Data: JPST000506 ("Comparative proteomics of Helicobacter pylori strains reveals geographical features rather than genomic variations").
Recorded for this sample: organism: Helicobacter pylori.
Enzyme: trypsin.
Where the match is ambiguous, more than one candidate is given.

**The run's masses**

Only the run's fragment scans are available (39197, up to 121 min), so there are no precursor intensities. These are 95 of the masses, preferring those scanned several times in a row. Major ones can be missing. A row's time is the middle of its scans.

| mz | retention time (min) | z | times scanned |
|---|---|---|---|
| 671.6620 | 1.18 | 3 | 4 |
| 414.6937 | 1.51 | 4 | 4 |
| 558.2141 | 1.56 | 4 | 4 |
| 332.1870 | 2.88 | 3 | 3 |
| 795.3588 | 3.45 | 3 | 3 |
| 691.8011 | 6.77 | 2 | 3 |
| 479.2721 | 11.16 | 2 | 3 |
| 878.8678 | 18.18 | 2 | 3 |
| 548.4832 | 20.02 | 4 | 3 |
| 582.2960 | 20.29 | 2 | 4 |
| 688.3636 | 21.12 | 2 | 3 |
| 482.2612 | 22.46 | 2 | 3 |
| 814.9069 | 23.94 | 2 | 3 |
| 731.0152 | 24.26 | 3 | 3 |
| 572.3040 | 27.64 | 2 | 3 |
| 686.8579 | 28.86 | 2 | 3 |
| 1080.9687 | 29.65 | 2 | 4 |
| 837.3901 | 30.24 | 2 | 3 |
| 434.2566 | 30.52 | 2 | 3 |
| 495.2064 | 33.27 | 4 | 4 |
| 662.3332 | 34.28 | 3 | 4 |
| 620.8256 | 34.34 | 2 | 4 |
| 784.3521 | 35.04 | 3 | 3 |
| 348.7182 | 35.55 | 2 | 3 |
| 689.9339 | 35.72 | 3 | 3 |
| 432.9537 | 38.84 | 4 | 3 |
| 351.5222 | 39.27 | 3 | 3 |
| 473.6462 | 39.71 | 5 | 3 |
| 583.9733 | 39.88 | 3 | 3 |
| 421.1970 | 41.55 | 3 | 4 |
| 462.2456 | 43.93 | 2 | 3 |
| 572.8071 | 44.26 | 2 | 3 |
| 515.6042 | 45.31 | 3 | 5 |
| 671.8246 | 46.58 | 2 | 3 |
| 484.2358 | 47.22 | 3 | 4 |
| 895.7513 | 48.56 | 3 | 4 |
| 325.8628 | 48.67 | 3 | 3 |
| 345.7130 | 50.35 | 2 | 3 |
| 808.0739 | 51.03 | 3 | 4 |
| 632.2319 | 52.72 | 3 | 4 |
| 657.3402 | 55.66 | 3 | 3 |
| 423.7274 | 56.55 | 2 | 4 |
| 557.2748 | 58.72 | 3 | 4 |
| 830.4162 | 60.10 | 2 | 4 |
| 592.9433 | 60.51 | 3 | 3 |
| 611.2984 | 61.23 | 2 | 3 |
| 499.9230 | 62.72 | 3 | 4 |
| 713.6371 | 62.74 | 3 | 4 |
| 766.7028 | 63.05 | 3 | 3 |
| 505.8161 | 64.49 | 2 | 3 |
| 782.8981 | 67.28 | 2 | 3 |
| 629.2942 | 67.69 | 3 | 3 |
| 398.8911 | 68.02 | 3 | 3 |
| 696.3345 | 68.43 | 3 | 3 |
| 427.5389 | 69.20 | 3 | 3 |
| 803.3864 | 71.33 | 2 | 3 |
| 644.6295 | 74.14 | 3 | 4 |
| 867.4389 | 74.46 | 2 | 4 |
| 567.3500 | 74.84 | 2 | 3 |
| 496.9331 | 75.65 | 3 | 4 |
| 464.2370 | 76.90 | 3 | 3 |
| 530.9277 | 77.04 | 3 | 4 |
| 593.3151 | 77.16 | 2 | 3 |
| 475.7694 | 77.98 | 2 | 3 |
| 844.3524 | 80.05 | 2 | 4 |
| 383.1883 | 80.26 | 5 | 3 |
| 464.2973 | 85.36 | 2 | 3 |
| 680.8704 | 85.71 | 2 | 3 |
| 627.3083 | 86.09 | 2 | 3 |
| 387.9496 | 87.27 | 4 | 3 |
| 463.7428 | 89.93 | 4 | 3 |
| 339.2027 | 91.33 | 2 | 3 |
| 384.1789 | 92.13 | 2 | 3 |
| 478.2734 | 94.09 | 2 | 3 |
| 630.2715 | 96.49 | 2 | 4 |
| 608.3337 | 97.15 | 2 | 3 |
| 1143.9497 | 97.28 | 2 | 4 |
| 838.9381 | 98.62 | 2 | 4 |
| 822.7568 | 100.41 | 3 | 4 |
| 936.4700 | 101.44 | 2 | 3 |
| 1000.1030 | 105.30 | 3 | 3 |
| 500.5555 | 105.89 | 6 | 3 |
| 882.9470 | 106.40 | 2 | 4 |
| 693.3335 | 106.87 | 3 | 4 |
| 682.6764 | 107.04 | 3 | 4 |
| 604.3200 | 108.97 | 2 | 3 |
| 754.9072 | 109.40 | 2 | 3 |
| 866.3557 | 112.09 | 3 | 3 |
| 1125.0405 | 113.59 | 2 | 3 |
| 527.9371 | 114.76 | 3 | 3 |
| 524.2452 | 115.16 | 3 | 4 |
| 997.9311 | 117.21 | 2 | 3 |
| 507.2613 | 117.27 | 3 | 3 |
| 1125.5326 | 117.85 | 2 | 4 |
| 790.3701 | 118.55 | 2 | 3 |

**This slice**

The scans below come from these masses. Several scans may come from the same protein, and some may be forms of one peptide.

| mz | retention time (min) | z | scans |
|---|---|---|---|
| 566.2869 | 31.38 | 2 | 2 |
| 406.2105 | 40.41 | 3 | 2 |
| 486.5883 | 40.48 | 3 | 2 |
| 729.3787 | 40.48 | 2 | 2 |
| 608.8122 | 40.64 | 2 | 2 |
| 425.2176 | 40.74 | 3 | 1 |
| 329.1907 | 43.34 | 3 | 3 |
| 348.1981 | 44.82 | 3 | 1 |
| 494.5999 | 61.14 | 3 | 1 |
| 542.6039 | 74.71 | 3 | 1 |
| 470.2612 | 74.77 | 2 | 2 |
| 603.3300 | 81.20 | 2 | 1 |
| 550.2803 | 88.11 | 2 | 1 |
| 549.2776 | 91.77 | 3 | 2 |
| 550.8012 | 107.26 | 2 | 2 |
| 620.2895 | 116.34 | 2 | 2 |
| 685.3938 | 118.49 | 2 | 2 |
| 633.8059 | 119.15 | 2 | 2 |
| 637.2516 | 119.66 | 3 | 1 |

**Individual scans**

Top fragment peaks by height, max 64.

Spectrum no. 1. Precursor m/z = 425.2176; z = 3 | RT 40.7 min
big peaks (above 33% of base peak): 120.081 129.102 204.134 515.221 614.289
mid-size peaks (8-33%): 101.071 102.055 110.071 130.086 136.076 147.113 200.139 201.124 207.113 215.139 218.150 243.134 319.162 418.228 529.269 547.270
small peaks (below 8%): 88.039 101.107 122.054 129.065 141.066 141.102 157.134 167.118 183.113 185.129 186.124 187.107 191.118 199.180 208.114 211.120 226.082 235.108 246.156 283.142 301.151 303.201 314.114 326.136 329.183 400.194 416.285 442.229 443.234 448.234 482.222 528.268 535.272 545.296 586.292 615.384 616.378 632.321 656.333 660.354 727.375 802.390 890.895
Best candidate: (cam)-ARDDVIEVDGK
Posterior probability: 0.65
Other candidates: ARD(cam)DVIEVDGK [0.20]
Marked peaks for the first candidate: 88.039 D immonium, 101.071 a1, 101.107 K immonium, 102.055 E immonium, 129.065 b1, 129.102 y1-H2O, 130.086 y1-NH3, 147.113 y1, 186.124 y2-H2O, 187.107 y2-NH3, 204.134 y2, 215.139 IE-CO internal, 243.134 IE internal, 301.151 y3-H2O, 319.162 y3, 400.194 b3, 418.228 y4, 515.221 b4, 547.270 y5, 586.292 a5, 614.289 b5, 660.354 y6, 727.375 b6

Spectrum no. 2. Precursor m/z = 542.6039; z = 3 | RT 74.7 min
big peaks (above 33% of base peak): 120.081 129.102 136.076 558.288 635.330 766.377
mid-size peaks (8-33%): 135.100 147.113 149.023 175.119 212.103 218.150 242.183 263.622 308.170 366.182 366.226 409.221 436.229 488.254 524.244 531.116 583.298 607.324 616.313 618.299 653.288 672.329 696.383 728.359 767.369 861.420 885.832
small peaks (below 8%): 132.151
Best candidate: (cam)-IHQFLEENPNEAK
Posterior probability: 0.45
Other candidates: IH(cam)QFLEENPNEAK [0.30]
Marked peaks for the first candidate: 120.081 F immonium, 129.102 y1-H2O, 147.113 y1, 218.150 y2, 308.170 b2, 436.229 b3, 558.288 y5, 583.298 b4, 672.329 y6, 696.383 b5

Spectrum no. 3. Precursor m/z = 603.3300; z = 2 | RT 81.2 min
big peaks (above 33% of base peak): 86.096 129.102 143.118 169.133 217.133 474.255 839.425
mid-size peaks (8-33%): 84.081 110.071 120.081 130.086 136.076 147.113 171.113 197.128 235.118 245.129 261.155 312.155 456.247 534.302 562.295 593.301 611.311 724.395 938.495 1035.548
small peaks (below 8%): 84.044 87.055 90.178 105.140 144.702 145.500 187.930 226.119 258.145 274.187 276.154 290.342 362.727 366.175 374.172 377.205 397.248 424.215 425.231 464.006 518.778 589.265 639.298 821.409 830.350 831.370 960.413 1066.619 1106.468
Best candidate: GIPVDIHPTEK
Posterior probability: 0.99
Marked peaks: 84.044 E-H2O immonium, 84.081 K-NH3 immonium, 86.096 L/I immonium, 110.071 H immonium, 129.102 y1-H2O, 130.086 y1-NH3, 143.118 a2, 147.113 y1, 169.133 PV-CO internal, 171.113 b2, 197.128 PV internal, 235.118 HP internal, 258.145 y2-H2O, 276.154 y2, 312.155 PVD internal, 366.175 DIH internal, 377.205 y3, 456.247 y4-H2O, 474.255 y4, 562.295 PVDIH internal, 593.301 y5-H2O, 611.311 y5, 724.395 y6, 821.409 y7-H2O, 839.425 y7, 938.495 y8, 1035.548 y9

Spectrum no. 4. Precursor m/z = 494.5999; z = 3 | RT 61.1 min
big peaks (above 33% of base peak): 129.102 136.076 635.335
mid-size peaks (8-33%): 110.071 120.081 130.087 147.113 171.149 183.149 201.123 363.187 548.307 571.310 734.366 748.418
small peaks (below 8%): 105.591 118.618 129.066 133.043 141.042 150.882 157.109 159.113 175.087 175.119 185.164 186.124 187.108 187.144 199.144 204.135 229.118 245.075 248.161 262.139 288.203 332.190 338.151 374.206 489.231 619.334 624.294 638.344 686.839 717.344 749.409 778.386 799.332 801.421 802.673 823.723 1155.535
Best candidate: KVVEDYLSGKTDK
Posterior probability: 0.99
Marked peaks: 129.102 y1-H2O, 130.087 y1-NH3, 136.076 Y immonium, 147.113 y1, 171.149 VV-CO internal, 186.124 GK internal, 199.144 VV internal, 201.123 LS internal, 229.118 VE internal, 245.075 ED internal, 262.139 y2, 363.187 y3, 374.206 SGKT internal, 548.307 y5, 571.310 b5, 635.335 y6, 717.344 b6-NH3, 734.366 b6, 748.418 y7

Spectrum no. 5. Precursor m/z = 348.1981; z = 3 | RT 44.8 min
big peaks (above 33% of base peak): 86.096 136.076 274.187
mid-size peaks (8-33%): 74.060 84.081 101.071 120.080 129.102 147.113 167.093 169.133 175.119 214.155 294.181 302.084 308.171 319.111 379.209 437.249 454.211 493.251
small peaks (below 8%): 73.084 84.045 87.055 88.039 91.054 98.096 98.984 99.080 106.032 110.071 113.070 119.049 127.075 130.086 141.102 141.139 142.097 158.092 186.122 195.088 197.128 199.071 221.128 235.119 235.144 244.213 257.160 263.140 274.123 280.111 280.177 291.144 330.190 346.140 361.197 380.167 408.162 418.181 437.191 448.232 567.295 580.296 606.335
Best candidate: (cam)-LHANIYVR
Posterior probability: 0.40
Other candidates: LH(cam)ANIYVR [0.30]
Marked peaks for the first candidate: 86.096 L/I immonium, 87.055 N immonium, 110.071 H immonium, 136.076 Y immonium, 158.092 y1-NH3, 175.119 y1, 235.144 YV-CO internal, 257.160 y2-NH3, 263.140 YV internal, 274.187 y2, 280.177 a2, 308.171 b2, 361.197 b3-H2O, 379.209 b3, 437.249 y3, 493.251 b4, 606.335 b5

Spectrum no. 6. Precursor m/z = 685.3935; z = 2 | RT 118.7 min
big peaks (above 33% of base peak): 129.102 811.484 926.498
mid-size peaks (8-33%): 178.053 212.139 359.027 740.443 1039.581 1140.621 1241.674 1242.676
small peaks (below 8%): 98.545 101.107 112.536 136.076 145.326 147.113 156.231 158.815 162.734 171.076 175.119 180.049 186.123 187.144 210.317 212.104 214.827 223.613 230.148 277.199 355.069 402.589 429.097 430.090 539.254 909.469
Best candidate: KTTIDAPNLQLR
Posterior probability: 0.99
Marked peaks: 101.107 a1, 175.119 y1, 212.139 b2-H2O, 230.148 b2, 740.443 y6, 811.484 y7, 909.469 y8-NH3, 926.498 y8, 1039.581 y9, 1140.621 y10, 1241.674 y11

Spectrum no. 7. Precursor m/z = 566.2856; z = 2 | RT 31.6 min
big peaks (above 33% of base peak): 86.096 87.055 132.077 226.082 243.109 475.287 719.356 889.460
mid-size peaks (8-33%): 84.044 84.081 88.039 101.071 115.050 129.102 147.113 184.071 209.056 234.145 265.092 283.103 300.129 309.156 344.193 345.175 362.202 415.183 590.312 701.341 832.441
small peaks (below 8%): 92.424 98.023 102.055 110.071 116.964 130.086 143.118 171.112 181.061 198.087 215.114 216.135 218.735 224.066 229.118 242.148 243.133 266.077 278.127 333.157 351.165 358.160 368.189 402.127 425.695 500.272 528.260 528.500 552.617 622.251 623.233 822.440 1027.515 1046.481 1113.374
Best candidate: NQGIEDIQSK
Posterior probability: 0.99
Marked peaks: 84.044 E-H2O immonium, 84.081 K-NH3 immonium, 86.096 L/I immonium, 87.055 a1, 88.039 D immonium, 101.071 Q immonium, 102.055 E immonium, 129.102 y1-H2O, 130.086 y1-NH3, 143.118 GI-CO internal, 147.113 y1, 171.112 GI internal, 215.114 a2, 216.135 y2-H2O, 226.082 b2-NH3, 229.118 DI internal, 234.145 y2, 242.148 IQ internal, 243.109 b2, 243.133 IE internal, 283.103 b3-NH3, 300.129 b3, 344.193 y3-H2O, 345.175 y3-NH3, 358.160 IED internal, 362.202 y3, 415.183 GIED internal, 475.287 y4, 590.312 y5, 701.341 y6-H2O, 719.356 y6, 832.441 y7, 889.460 y8

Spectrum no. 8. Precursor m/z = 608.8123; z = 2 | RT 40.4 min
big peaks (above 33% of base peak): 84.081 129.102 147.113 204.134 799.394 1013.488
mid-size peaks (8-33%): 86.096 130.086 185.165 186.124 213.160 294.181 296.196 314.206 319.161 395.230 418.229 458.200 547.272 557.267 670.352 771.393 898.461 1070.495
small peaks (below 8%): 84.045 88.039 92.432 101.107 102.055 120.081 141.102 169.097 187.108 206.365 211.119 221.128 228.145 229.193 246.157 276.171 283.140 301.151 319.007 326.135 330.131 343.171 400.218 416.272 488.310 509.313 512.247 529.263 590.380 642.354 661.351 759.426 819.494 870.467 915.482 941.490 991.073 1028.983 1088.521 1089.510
Best candidate: ARDDVIEVDGK
Posterior probability: 0.99
Marked peaks: 84.045 E-H2O immonium, 84.081 K-NH3 immonium, 86.096 L/I immonium, 88.039 D immonium, 101.107 K immonium, 102.055 E immonium, 129.102 y1-H2O, 130.086 y1-NH3, 147.113 y1, 185.165 VI-CO internal, 186.124 y2-H2O, 187.108 y2-NH3, 204.134 y2, 211.119 b2-NH3, 213.160 VI internal, 228.145 b2, 301.151 y3-H2O, 319.161 y3, 330.131 DDV internal, 343.171 b3, 400.218 y4-H2O, 418.229 y4, 458.200 b4, 529.263 y5-H2O, 547.272 y5, 557.267 b5, 642.354 a6, 670.352 b6, 759.426 y7, 799.394 b7, 870.467 a8, 898.461 b8, 1013.488 b9

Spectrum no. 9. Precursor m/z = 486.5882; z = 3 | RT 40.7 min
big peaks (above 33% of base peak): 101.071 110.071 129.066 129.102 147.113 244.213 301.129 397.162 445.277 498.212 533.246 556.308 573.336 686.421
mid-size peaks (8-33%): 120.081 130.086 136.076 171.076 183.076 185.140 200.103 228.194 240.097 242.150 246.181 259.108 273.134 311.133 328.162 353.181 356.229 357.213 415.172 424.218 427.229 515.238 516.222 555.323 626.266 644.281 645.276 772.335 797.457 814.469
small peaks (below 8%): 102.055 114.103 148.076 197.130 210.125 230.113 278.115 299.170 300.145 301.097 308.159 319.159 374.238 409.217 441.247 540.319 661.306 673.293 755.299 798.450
Best candidate: HYNTQQLQAQVK
Posterior probability: 0.99
Marked peaks: 101.071 Q immonium, 110.071 H immonium, 129.102 y1-H2O, 130.086 y1-NH3, 136.076 Y immonium, 147.113 y1, 200.103 QA internal, 230.113 TQ internal, 242.150 QL internal, 246.181 y2, 273.134 a2, 278.115 YN internal, 299.170 AQV internal, 301.129 b2, 328.162 QAQ internal, 356.229 y3-H2O, 357.213 y3-NH3, 374.238 y3, 397.162 b3-H2O, 415.172 b3, 427.229 QAQV internal, 441.247 QLQA internal, 445.277 y4, 498.212 b4-H2O, 516.222 b4, 556.308 y5-NH3, 573.336 y5, 626.266 b5-H2O, 644.281 b5, 686.421 y6, 772.335 b6, 797.457 y7-NH3, 814.469 y7

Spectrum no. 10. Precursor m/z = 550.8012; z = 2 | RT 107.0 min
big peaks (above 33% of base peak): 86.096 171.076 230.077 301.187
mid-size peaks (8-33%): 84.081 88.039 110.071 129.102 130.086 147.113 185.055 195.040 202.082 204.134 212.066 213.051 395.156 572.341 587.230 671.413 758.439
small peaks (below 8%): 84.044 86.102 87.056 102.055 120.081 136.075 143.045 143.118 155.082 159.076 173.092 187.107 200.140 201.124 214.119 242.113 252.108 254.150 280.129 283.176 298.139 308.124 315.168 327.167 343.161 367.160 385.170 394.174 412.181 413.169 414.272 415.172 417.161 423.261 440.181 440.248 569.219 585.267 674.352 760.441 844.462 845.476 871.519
Best candidate: DNLSVGTLPGK
Posterior probability: 0.99
Marked peaks: 84.081 K-NH3 immonium, 86.096 L/I immonium, 87.056 N immonium, 88.039 a1, 129.102 y1-H2O, 130.086 y1-NH3, 147.113 y1, 155.082 PG internal, 159.076 GT internal, 187.107 y2-NH3, 201.124 LS internal, 202.082 a2, 204.134 y2, 212.066 b2-H2O, 213.051 b2-NH3, 230.077 b2, 283.176 y3-H2O, 301.187 y3, 315.168 a3, 343.161 b3, 412.181 b4-H2O, 413.169 b4-NH3, 414.272 y4, 572.341 y6, 671.413 y7, 758.439 y8, 871.519 y9

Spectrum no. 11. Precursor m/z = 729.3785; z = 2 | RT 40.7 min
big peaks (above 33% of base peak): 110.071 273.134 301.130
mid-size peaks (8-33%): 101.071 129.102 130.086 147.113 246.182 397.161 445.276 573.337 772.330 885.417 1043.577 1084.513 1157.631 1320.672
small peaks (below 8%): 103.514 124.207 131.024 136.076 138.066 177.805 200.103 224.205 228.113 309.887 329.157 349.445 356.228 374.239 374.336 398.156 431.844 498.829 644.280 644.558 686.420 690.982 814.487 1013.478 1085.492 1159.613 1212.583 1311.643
Same neutral mass as scan 9, in a different charge state and at about the same time. Recurring here: scan 9's b6, y1, y2, y3, y4, y5, y6 and y7.
Best candidate: HYNTQQLQAQVK
Posterior probability: 0.99
Marked peaks: 101.071 Q immonium, 110.071 H immonium, 129.102 y1-H2O, 130.086 y1-NH3, 136.076 Y immonium, 147.113 y1, 200.103 QA internal, 246.182 y2, 273.134 a2, 301.130 b2, 356.228 y3-H2O, 374.239 y3, 397.161 b3-H2O, 445.276 y4, 573.337 y5, 644.280 b5, 686.420 y6, 772.330 b6, 814.487 y7, 885.417 b7, 1013.478 b8, 1043.577 y9, 1084.513 b9, 1157.631 y10, 1212.583 b10, 1311.643 b11, 1320.672 y11

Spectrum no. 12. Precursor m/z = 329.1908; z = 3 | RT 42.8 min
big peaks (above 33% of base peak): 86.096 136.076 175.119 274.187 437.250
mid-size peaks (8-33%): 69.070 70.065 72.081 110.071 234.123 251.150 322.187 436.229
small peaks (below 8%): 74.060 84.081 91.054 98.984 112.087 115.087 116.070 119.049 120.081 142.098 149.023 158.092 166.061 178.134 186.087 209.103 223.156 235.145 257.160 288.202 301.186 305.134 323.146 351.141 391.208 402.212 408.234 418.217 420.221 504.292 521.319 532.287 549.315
Best candidate: LHANIYVR
Posterior probability: 0.99
Marked peaks: 72.081 V immonium, 86.096 L/I immonium, 110.071 H immonium, 112.087 R-NH3 immonium, 136.076 Y immonium, 158.092 y1-NH3, 175.119 y1, 186.087 AN internal, 209.103 HA internal, 223.156 a2, 251.150 b2, 257.160 y2-NH3, 274.187 y2, 322.187 b3, 323.146 HAN internal, 408.234 a4, 418.217 b4-H2O, 420.221 y3-NH3, 436.229 b4, 437.250 y3, 521.319 a5, 532.287 b5-NH3, 549.315 b5

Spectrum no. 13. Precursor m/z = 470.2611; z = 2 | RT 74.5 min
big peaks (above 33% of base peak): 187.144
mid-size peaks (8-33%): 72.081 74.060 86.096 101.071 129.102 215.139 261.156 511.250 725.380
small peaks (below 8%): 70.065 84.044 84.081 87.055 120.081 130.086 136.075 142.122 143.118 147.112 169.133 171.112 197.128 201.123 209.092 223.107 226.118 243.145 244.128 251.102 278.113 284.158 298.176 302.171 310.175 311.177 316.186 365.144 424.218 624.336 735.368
Best candidate: TLTISYNK
Posterior probability: 0.99
Marked peaks: 74.060 a1, 84.081 K-NH3 immonium, 86.096 L/I immonium, 87.055 N immonium, 129.102 y1-H2O, 130.086 y1-NH3, 136.075 Y immonium, 147.112 y1, 187.144 a2, 197.128 b2-H2O, 201.123 IS internal, 215.139 b2, 223.107 SY-CO internal, 243.145 y2-H2O, 244.128 y2-NH3, 251.102 SY internal, 261.156 y2, 278.113 YN internal, 284.158 TIS-H2O internal, 298.176 b3-H2O, 302.171 TIS internal, 316.186 b3, 365.144 SYN internal, 424.218 y3, 511.250 y4, 624.336 y5, 725.380 y6

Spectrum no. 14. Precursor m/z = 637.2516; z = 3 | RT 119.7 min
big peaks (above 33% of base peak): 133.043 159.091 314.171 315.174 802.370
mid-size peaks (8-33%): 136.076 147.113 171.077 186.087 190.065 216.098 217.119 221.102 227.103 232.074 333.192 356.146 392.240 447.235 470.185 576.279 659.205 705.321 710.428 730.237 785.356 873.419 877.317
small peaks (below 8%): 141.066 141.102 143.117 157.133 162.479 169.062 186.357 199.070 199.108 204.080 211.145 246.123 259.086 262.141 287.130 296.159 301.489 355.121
Best candidate: (cam)-C(cam)SC(cam)GHAFC(cam)APEENWK
Posterior probability: 0.60
Other candidates: C(cam)SC(cam)GH(cam)AFC(cam)APEENWK [0.10]
Marked peaks for the first candidate: 133.043 C(cam) immonium, 147.113 y1, 159.091 W immonium, 190.065 a1, 199.108 PE-CO internal, 204.080 C(cam)A-CO internal, 227.103 PE internal, 232.074 C(cam)A internal, 333.192 y2, 355.121 C(cam)GH internal, 356.146 PEE internal, 447.235 y3, 470.185 PEEN internal, 576.279 y4, 659.205 b5, 705.321 y5, 730.237 b6, 785.356 y6-NH3, 802.370 y6, 873.419 y7, 877.317 b7

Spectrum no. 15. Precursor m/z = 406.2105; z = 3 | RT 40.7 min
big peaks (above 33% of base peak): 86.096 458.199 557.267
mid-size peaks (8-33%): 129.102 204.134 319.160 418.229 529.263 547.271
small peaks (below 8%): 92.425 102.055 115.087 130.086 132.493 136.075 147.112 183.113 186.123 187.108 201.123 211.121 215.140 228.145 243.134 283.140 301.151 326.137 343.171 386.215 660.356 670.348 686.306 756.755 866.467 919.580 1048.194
Same neutral mass as scan 8, in a different charge state and at about the same time. Recurring here: scan 8's b4, b5, b6, y1, y2, y3, y4 and y5.
Best candidate: ARDDVIEVDGK
Posterior probability: 0.99
Marked peaks: 86.096 L/I immonium, 102.055 E immonium, 129.102 y1-H2O, 130.086 y1-NH3, 147.112 y1, 186.123 y2-H2O, 187.108 y2-NH3, 204.134 y2, 211.121 b2-NH3, 215.140 IE-CO internal, 228.145 b2, 243.134 IE internal, 301.151 y3-H2O, 319.160 y3, 343.171 b3, 418.229 y4, 458.199 b4, 529.263 y5-H2O, 547.271 y5, 557.267 b5, 660.356 y6, 670.348 b6

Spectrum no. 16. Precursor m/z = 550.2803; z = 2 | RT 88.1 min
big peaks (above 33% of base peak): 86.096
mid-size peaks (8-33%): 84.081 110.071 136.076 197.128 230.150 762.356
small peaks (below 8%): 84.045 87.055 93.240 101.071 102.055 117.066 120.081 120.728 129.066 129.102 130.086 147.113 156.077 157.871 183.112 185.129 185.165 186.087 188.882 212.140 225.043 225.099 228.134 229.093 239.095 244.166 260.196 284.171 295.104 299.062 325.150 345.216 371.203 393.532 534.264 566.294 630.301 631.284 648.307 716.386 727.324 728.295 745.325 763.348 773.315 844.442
Best candidate: (pyro)-QILNNYSHK
Posterior probability: 0.99
Marked peaks: 84.045 a1, 84.081 K-NH3 immonium, 86.096 L/I immonium, 87.055 N immonium, 101.071 Q immonium, 110.071 H immonium, 129.102 y1-H2O, 130.086 y1-NH3, 136.076 Y immonium, 147.113 y1, 197.128 a2, 225.099 SH internal, 228.134 LN internal, 229.093 NN internal, 284.171 y2, 371.203 y3, 534.264 y4, 566.294 b5, 630.301 y5-H2O, 631.284 y5-NH3, 648.307 y5, 745.325 y6-NH3, 762.356 y6

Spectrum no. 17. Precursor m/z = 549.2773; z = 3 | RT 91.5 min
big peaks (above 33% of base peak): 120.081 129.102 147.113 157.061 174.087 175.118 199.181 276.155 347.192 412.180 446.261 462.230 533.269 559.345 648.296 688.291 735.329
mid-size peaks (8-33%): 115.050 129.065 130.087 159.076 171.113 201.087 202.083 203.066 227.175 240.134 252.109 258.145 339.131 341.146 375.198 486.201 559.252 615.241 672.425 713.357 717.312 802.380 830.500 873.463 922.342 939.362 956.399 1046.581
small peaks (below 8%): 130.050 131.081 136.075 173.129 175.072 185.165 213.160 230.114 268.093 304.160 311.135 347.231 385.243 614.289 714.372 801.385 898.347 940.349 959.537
Best candidate: NSFNHSEGTLIVAEK
Posterior probability: 0.99
Marked peaks: 120.081 F immonium, 129.102 y1-H2O, 130.087 y1-NH3, 131.081 GT-CO internal, 147.113 y1, 159.076 GT internal, 171.113 VA internal, 174.087 a2, 185.165 IV-CO internal, 199.181 LI-CO internal, 201.087 AE internal, 202.083 b2, 213.160 IV internal, 227.175 LI internal, 252.109 NH internal, 258.145 y2-H2O, 276.155 y2, 347.192 y3, 385.243 GTLI internal, 446.261 y4, 559.345 y5, 672.425 y6, 830.500 y8, 959.537 y9, 1046.581 y10

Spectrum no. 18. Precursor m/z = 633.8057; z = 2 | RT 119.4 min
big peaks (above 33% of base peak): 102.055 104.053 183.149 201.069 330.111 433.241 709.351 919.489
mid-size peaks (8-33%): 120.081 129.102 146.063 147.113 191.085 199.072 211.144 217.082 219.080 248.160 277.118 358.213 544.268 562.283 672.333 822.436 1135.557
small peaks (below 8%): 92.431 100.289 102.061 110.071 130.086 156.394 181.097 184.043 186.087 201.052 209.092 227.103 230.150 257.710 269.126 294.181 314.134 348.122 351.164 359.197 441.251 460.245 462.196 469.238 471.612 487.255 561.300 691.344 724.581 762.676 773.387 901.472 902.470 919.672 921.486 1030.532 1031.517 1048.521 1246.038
Best candidate: MSEPLFEGQTK
Posterior probability: 0.99
Marked peaks: 102.055 E immonium, 104.053 M immonium, 120.081 F immonium, 129.102 y1-H2O, 130.086 y1-NH3, 147.113 y1, 183.149 PL-CO internal, 186.087 GQ internal, 191.085 a2, 199.072 SE-H2O internal, 201.069 b2-H2O, 209.092 EP-H2O internal, 211.144 PL internal, 217.082 SE internal, 219.080 b2, 227.103 EP internal, 230.150 y2-H2O, 248.160 y2, 277.118 FE internal, 314.134 SEP internal, 330.111 b3-H2O, 348.122 b3, 358.213 y3-H2O, 433.241 y4, 460.245 y8 2+, 462.196 FEGQ internal, 487.255 EPLF internal, 544.268 y5-H2O, 562.283 y5, 672.333 PLFEGQ internal, 691.344 y6-H2O, 709.351 y6, 822.436 y7, 901.472 y8-H2O, 902.470 y8-H2O 13C, 919.489 y8, 1048.521 y9, 1135.557 y10

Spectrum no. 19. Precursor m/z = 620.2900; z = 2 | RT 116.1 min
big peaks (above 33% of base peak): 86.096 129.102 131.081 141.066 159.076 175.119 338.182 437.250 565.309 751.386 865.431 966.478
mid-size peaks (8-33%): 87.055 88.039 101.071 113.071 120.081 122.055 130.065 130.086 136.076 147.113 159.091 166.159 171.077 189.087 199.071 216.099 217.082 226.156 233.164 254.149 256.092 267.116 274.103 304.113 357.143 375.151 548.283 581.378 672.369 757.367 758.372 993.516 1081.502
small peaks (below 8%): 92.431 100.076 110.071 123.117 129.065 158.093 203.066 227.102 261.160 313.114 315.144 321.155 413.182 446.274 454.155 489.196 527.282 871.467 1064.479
Best candidate: ASDTNWQVYR
Posterior probability: 0.99
Marked peaks: 87.055 N immonium, 88.039 D immonium, 101.071 Q immonium, 131.081 a2, 136.076 Y immonium, 141.066 b2-H2O, 158.093 y1-NH3, 159.076 b2, 159.091 W immonium, 175.119 y1, 189.087 DT-CO internal, 199.071 DT-H2O internal, 203.066 SD internal, 216.099 TN internal, 217.082 DT internal, 256.092 b3-H2O, 274.103 b3, 304.113 SDT internal, 315.144 WQ internal, 321.155 y2-NH3, 338.182 y2, 357.143 b4-H2O, 375.151 b4, 437.250 y3, 489.196 b5, 548.283 y4-NH3, 565.309 y4, 751.386 y5, 865.431 y6, 966.478 y7, 1064.479 y8-NH3, 1081.502 y8

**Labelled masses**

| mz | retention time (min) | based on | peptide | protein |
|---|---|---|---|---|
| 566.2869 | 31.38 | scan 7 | NQGIEDIQSK | atpG |
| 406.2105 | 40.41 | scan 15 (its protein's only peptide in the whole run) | ARDDVIEVDGK | infA (rests on one peptide) |
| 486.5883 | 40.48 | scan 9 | HYNTQQLQAQVK | Outer membrane efflux protein (A0AAD1DAM2) |
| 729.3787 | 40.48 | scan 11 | HYNTQQLQAQVK | Outer membrane efflux protein (A0AAD1DAM2) |
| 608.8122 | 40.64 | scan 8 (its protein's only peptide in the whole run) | ARDDVIEVDGK | infA (rests on one peptide) |
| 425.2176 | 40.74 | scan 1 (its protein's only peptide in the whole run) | (cam)-ARDDVIEVDGK (site uncertain) | infA (rests on one peptide) |
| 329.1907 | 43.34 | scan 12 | LHANIYVR | Acetone carboxylase subunit gamma (A0A2T6SBR8) |
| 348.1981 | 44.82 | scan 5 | (cam)-LHANIYVR (only a guess) | Acetone carboxylase subunit gamma (A0A2T6SBR8), if the peptide is right |
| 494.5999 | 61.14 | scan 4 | KVVEDYLSGKTDK | atpG |
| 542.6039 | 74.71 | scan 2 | (cam)-IHQFLEENPNEAK (only a guess) | gyrB, if the peptide is right |
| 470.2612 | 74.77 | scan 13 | TLTISYNK | atpG |
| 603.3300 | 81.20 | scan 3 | GIPVDIHPTEK | gyrB |
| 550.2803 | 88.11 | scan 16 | (pyro)-QILNNYSHK | Outer membrane efflux protein (A0AAD1DAM2) |
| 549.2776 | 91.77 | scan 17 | NSFNHSEGTLIVAEK | Aspartokinase (A0AAE7APJ8) |
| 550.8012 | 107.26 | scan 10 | DNLSVGTLPGK | gyrB |
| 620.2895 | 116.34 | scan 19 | ASDTNWQVYR | Acetone carboxylase subunit gamma (A0A2T6SBR8) |
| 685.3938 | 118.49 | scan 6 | KTTIDAPNLQLR | Outer membrane efflux protein (A0AAD1DAM2) |
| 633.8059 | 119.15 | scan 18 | MSEPLFEGQTK | gyrB |
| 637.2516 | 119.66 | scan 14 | (cam)-C(cam)SC(cam)GHAFC(cam)APEENWK (uncertain) | Acetone carboxylase subunit gamma (A0A2T6SBR8), if the peptide is right |

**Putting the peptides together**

- Scans 3, 10 and 18: 3 peptides of DNA gyrase subunit B (gyrB, P55992). These scans cover residues 75-85, 325-335 and 394-404 of its 773 residues. Scan 2 may belong here too.
- Scans 4, 7 and 13: 3 peptides of ATP synthase gamma chain (atpG, P56082). These scans cover residues 62-71, 163-175 and 273-280 of its 301 residues.
- Scans 6, 9, 11 and 16: 3 peptides of Outer membrane efflux protein (HPATCC43504_00800, A0AAD1DAM2). These scans cover residues 32-40, 143-154 and 278-289 of its 477 residues.
- Scans 12 and 19: 2 peptides of Acetone carboxylase subunit gamma (DB721_02825, A0A2T6SBR8). These scans cover residues 91-98 and 113-122 of its 168 residues. Scans 5 and 14 may belong here too.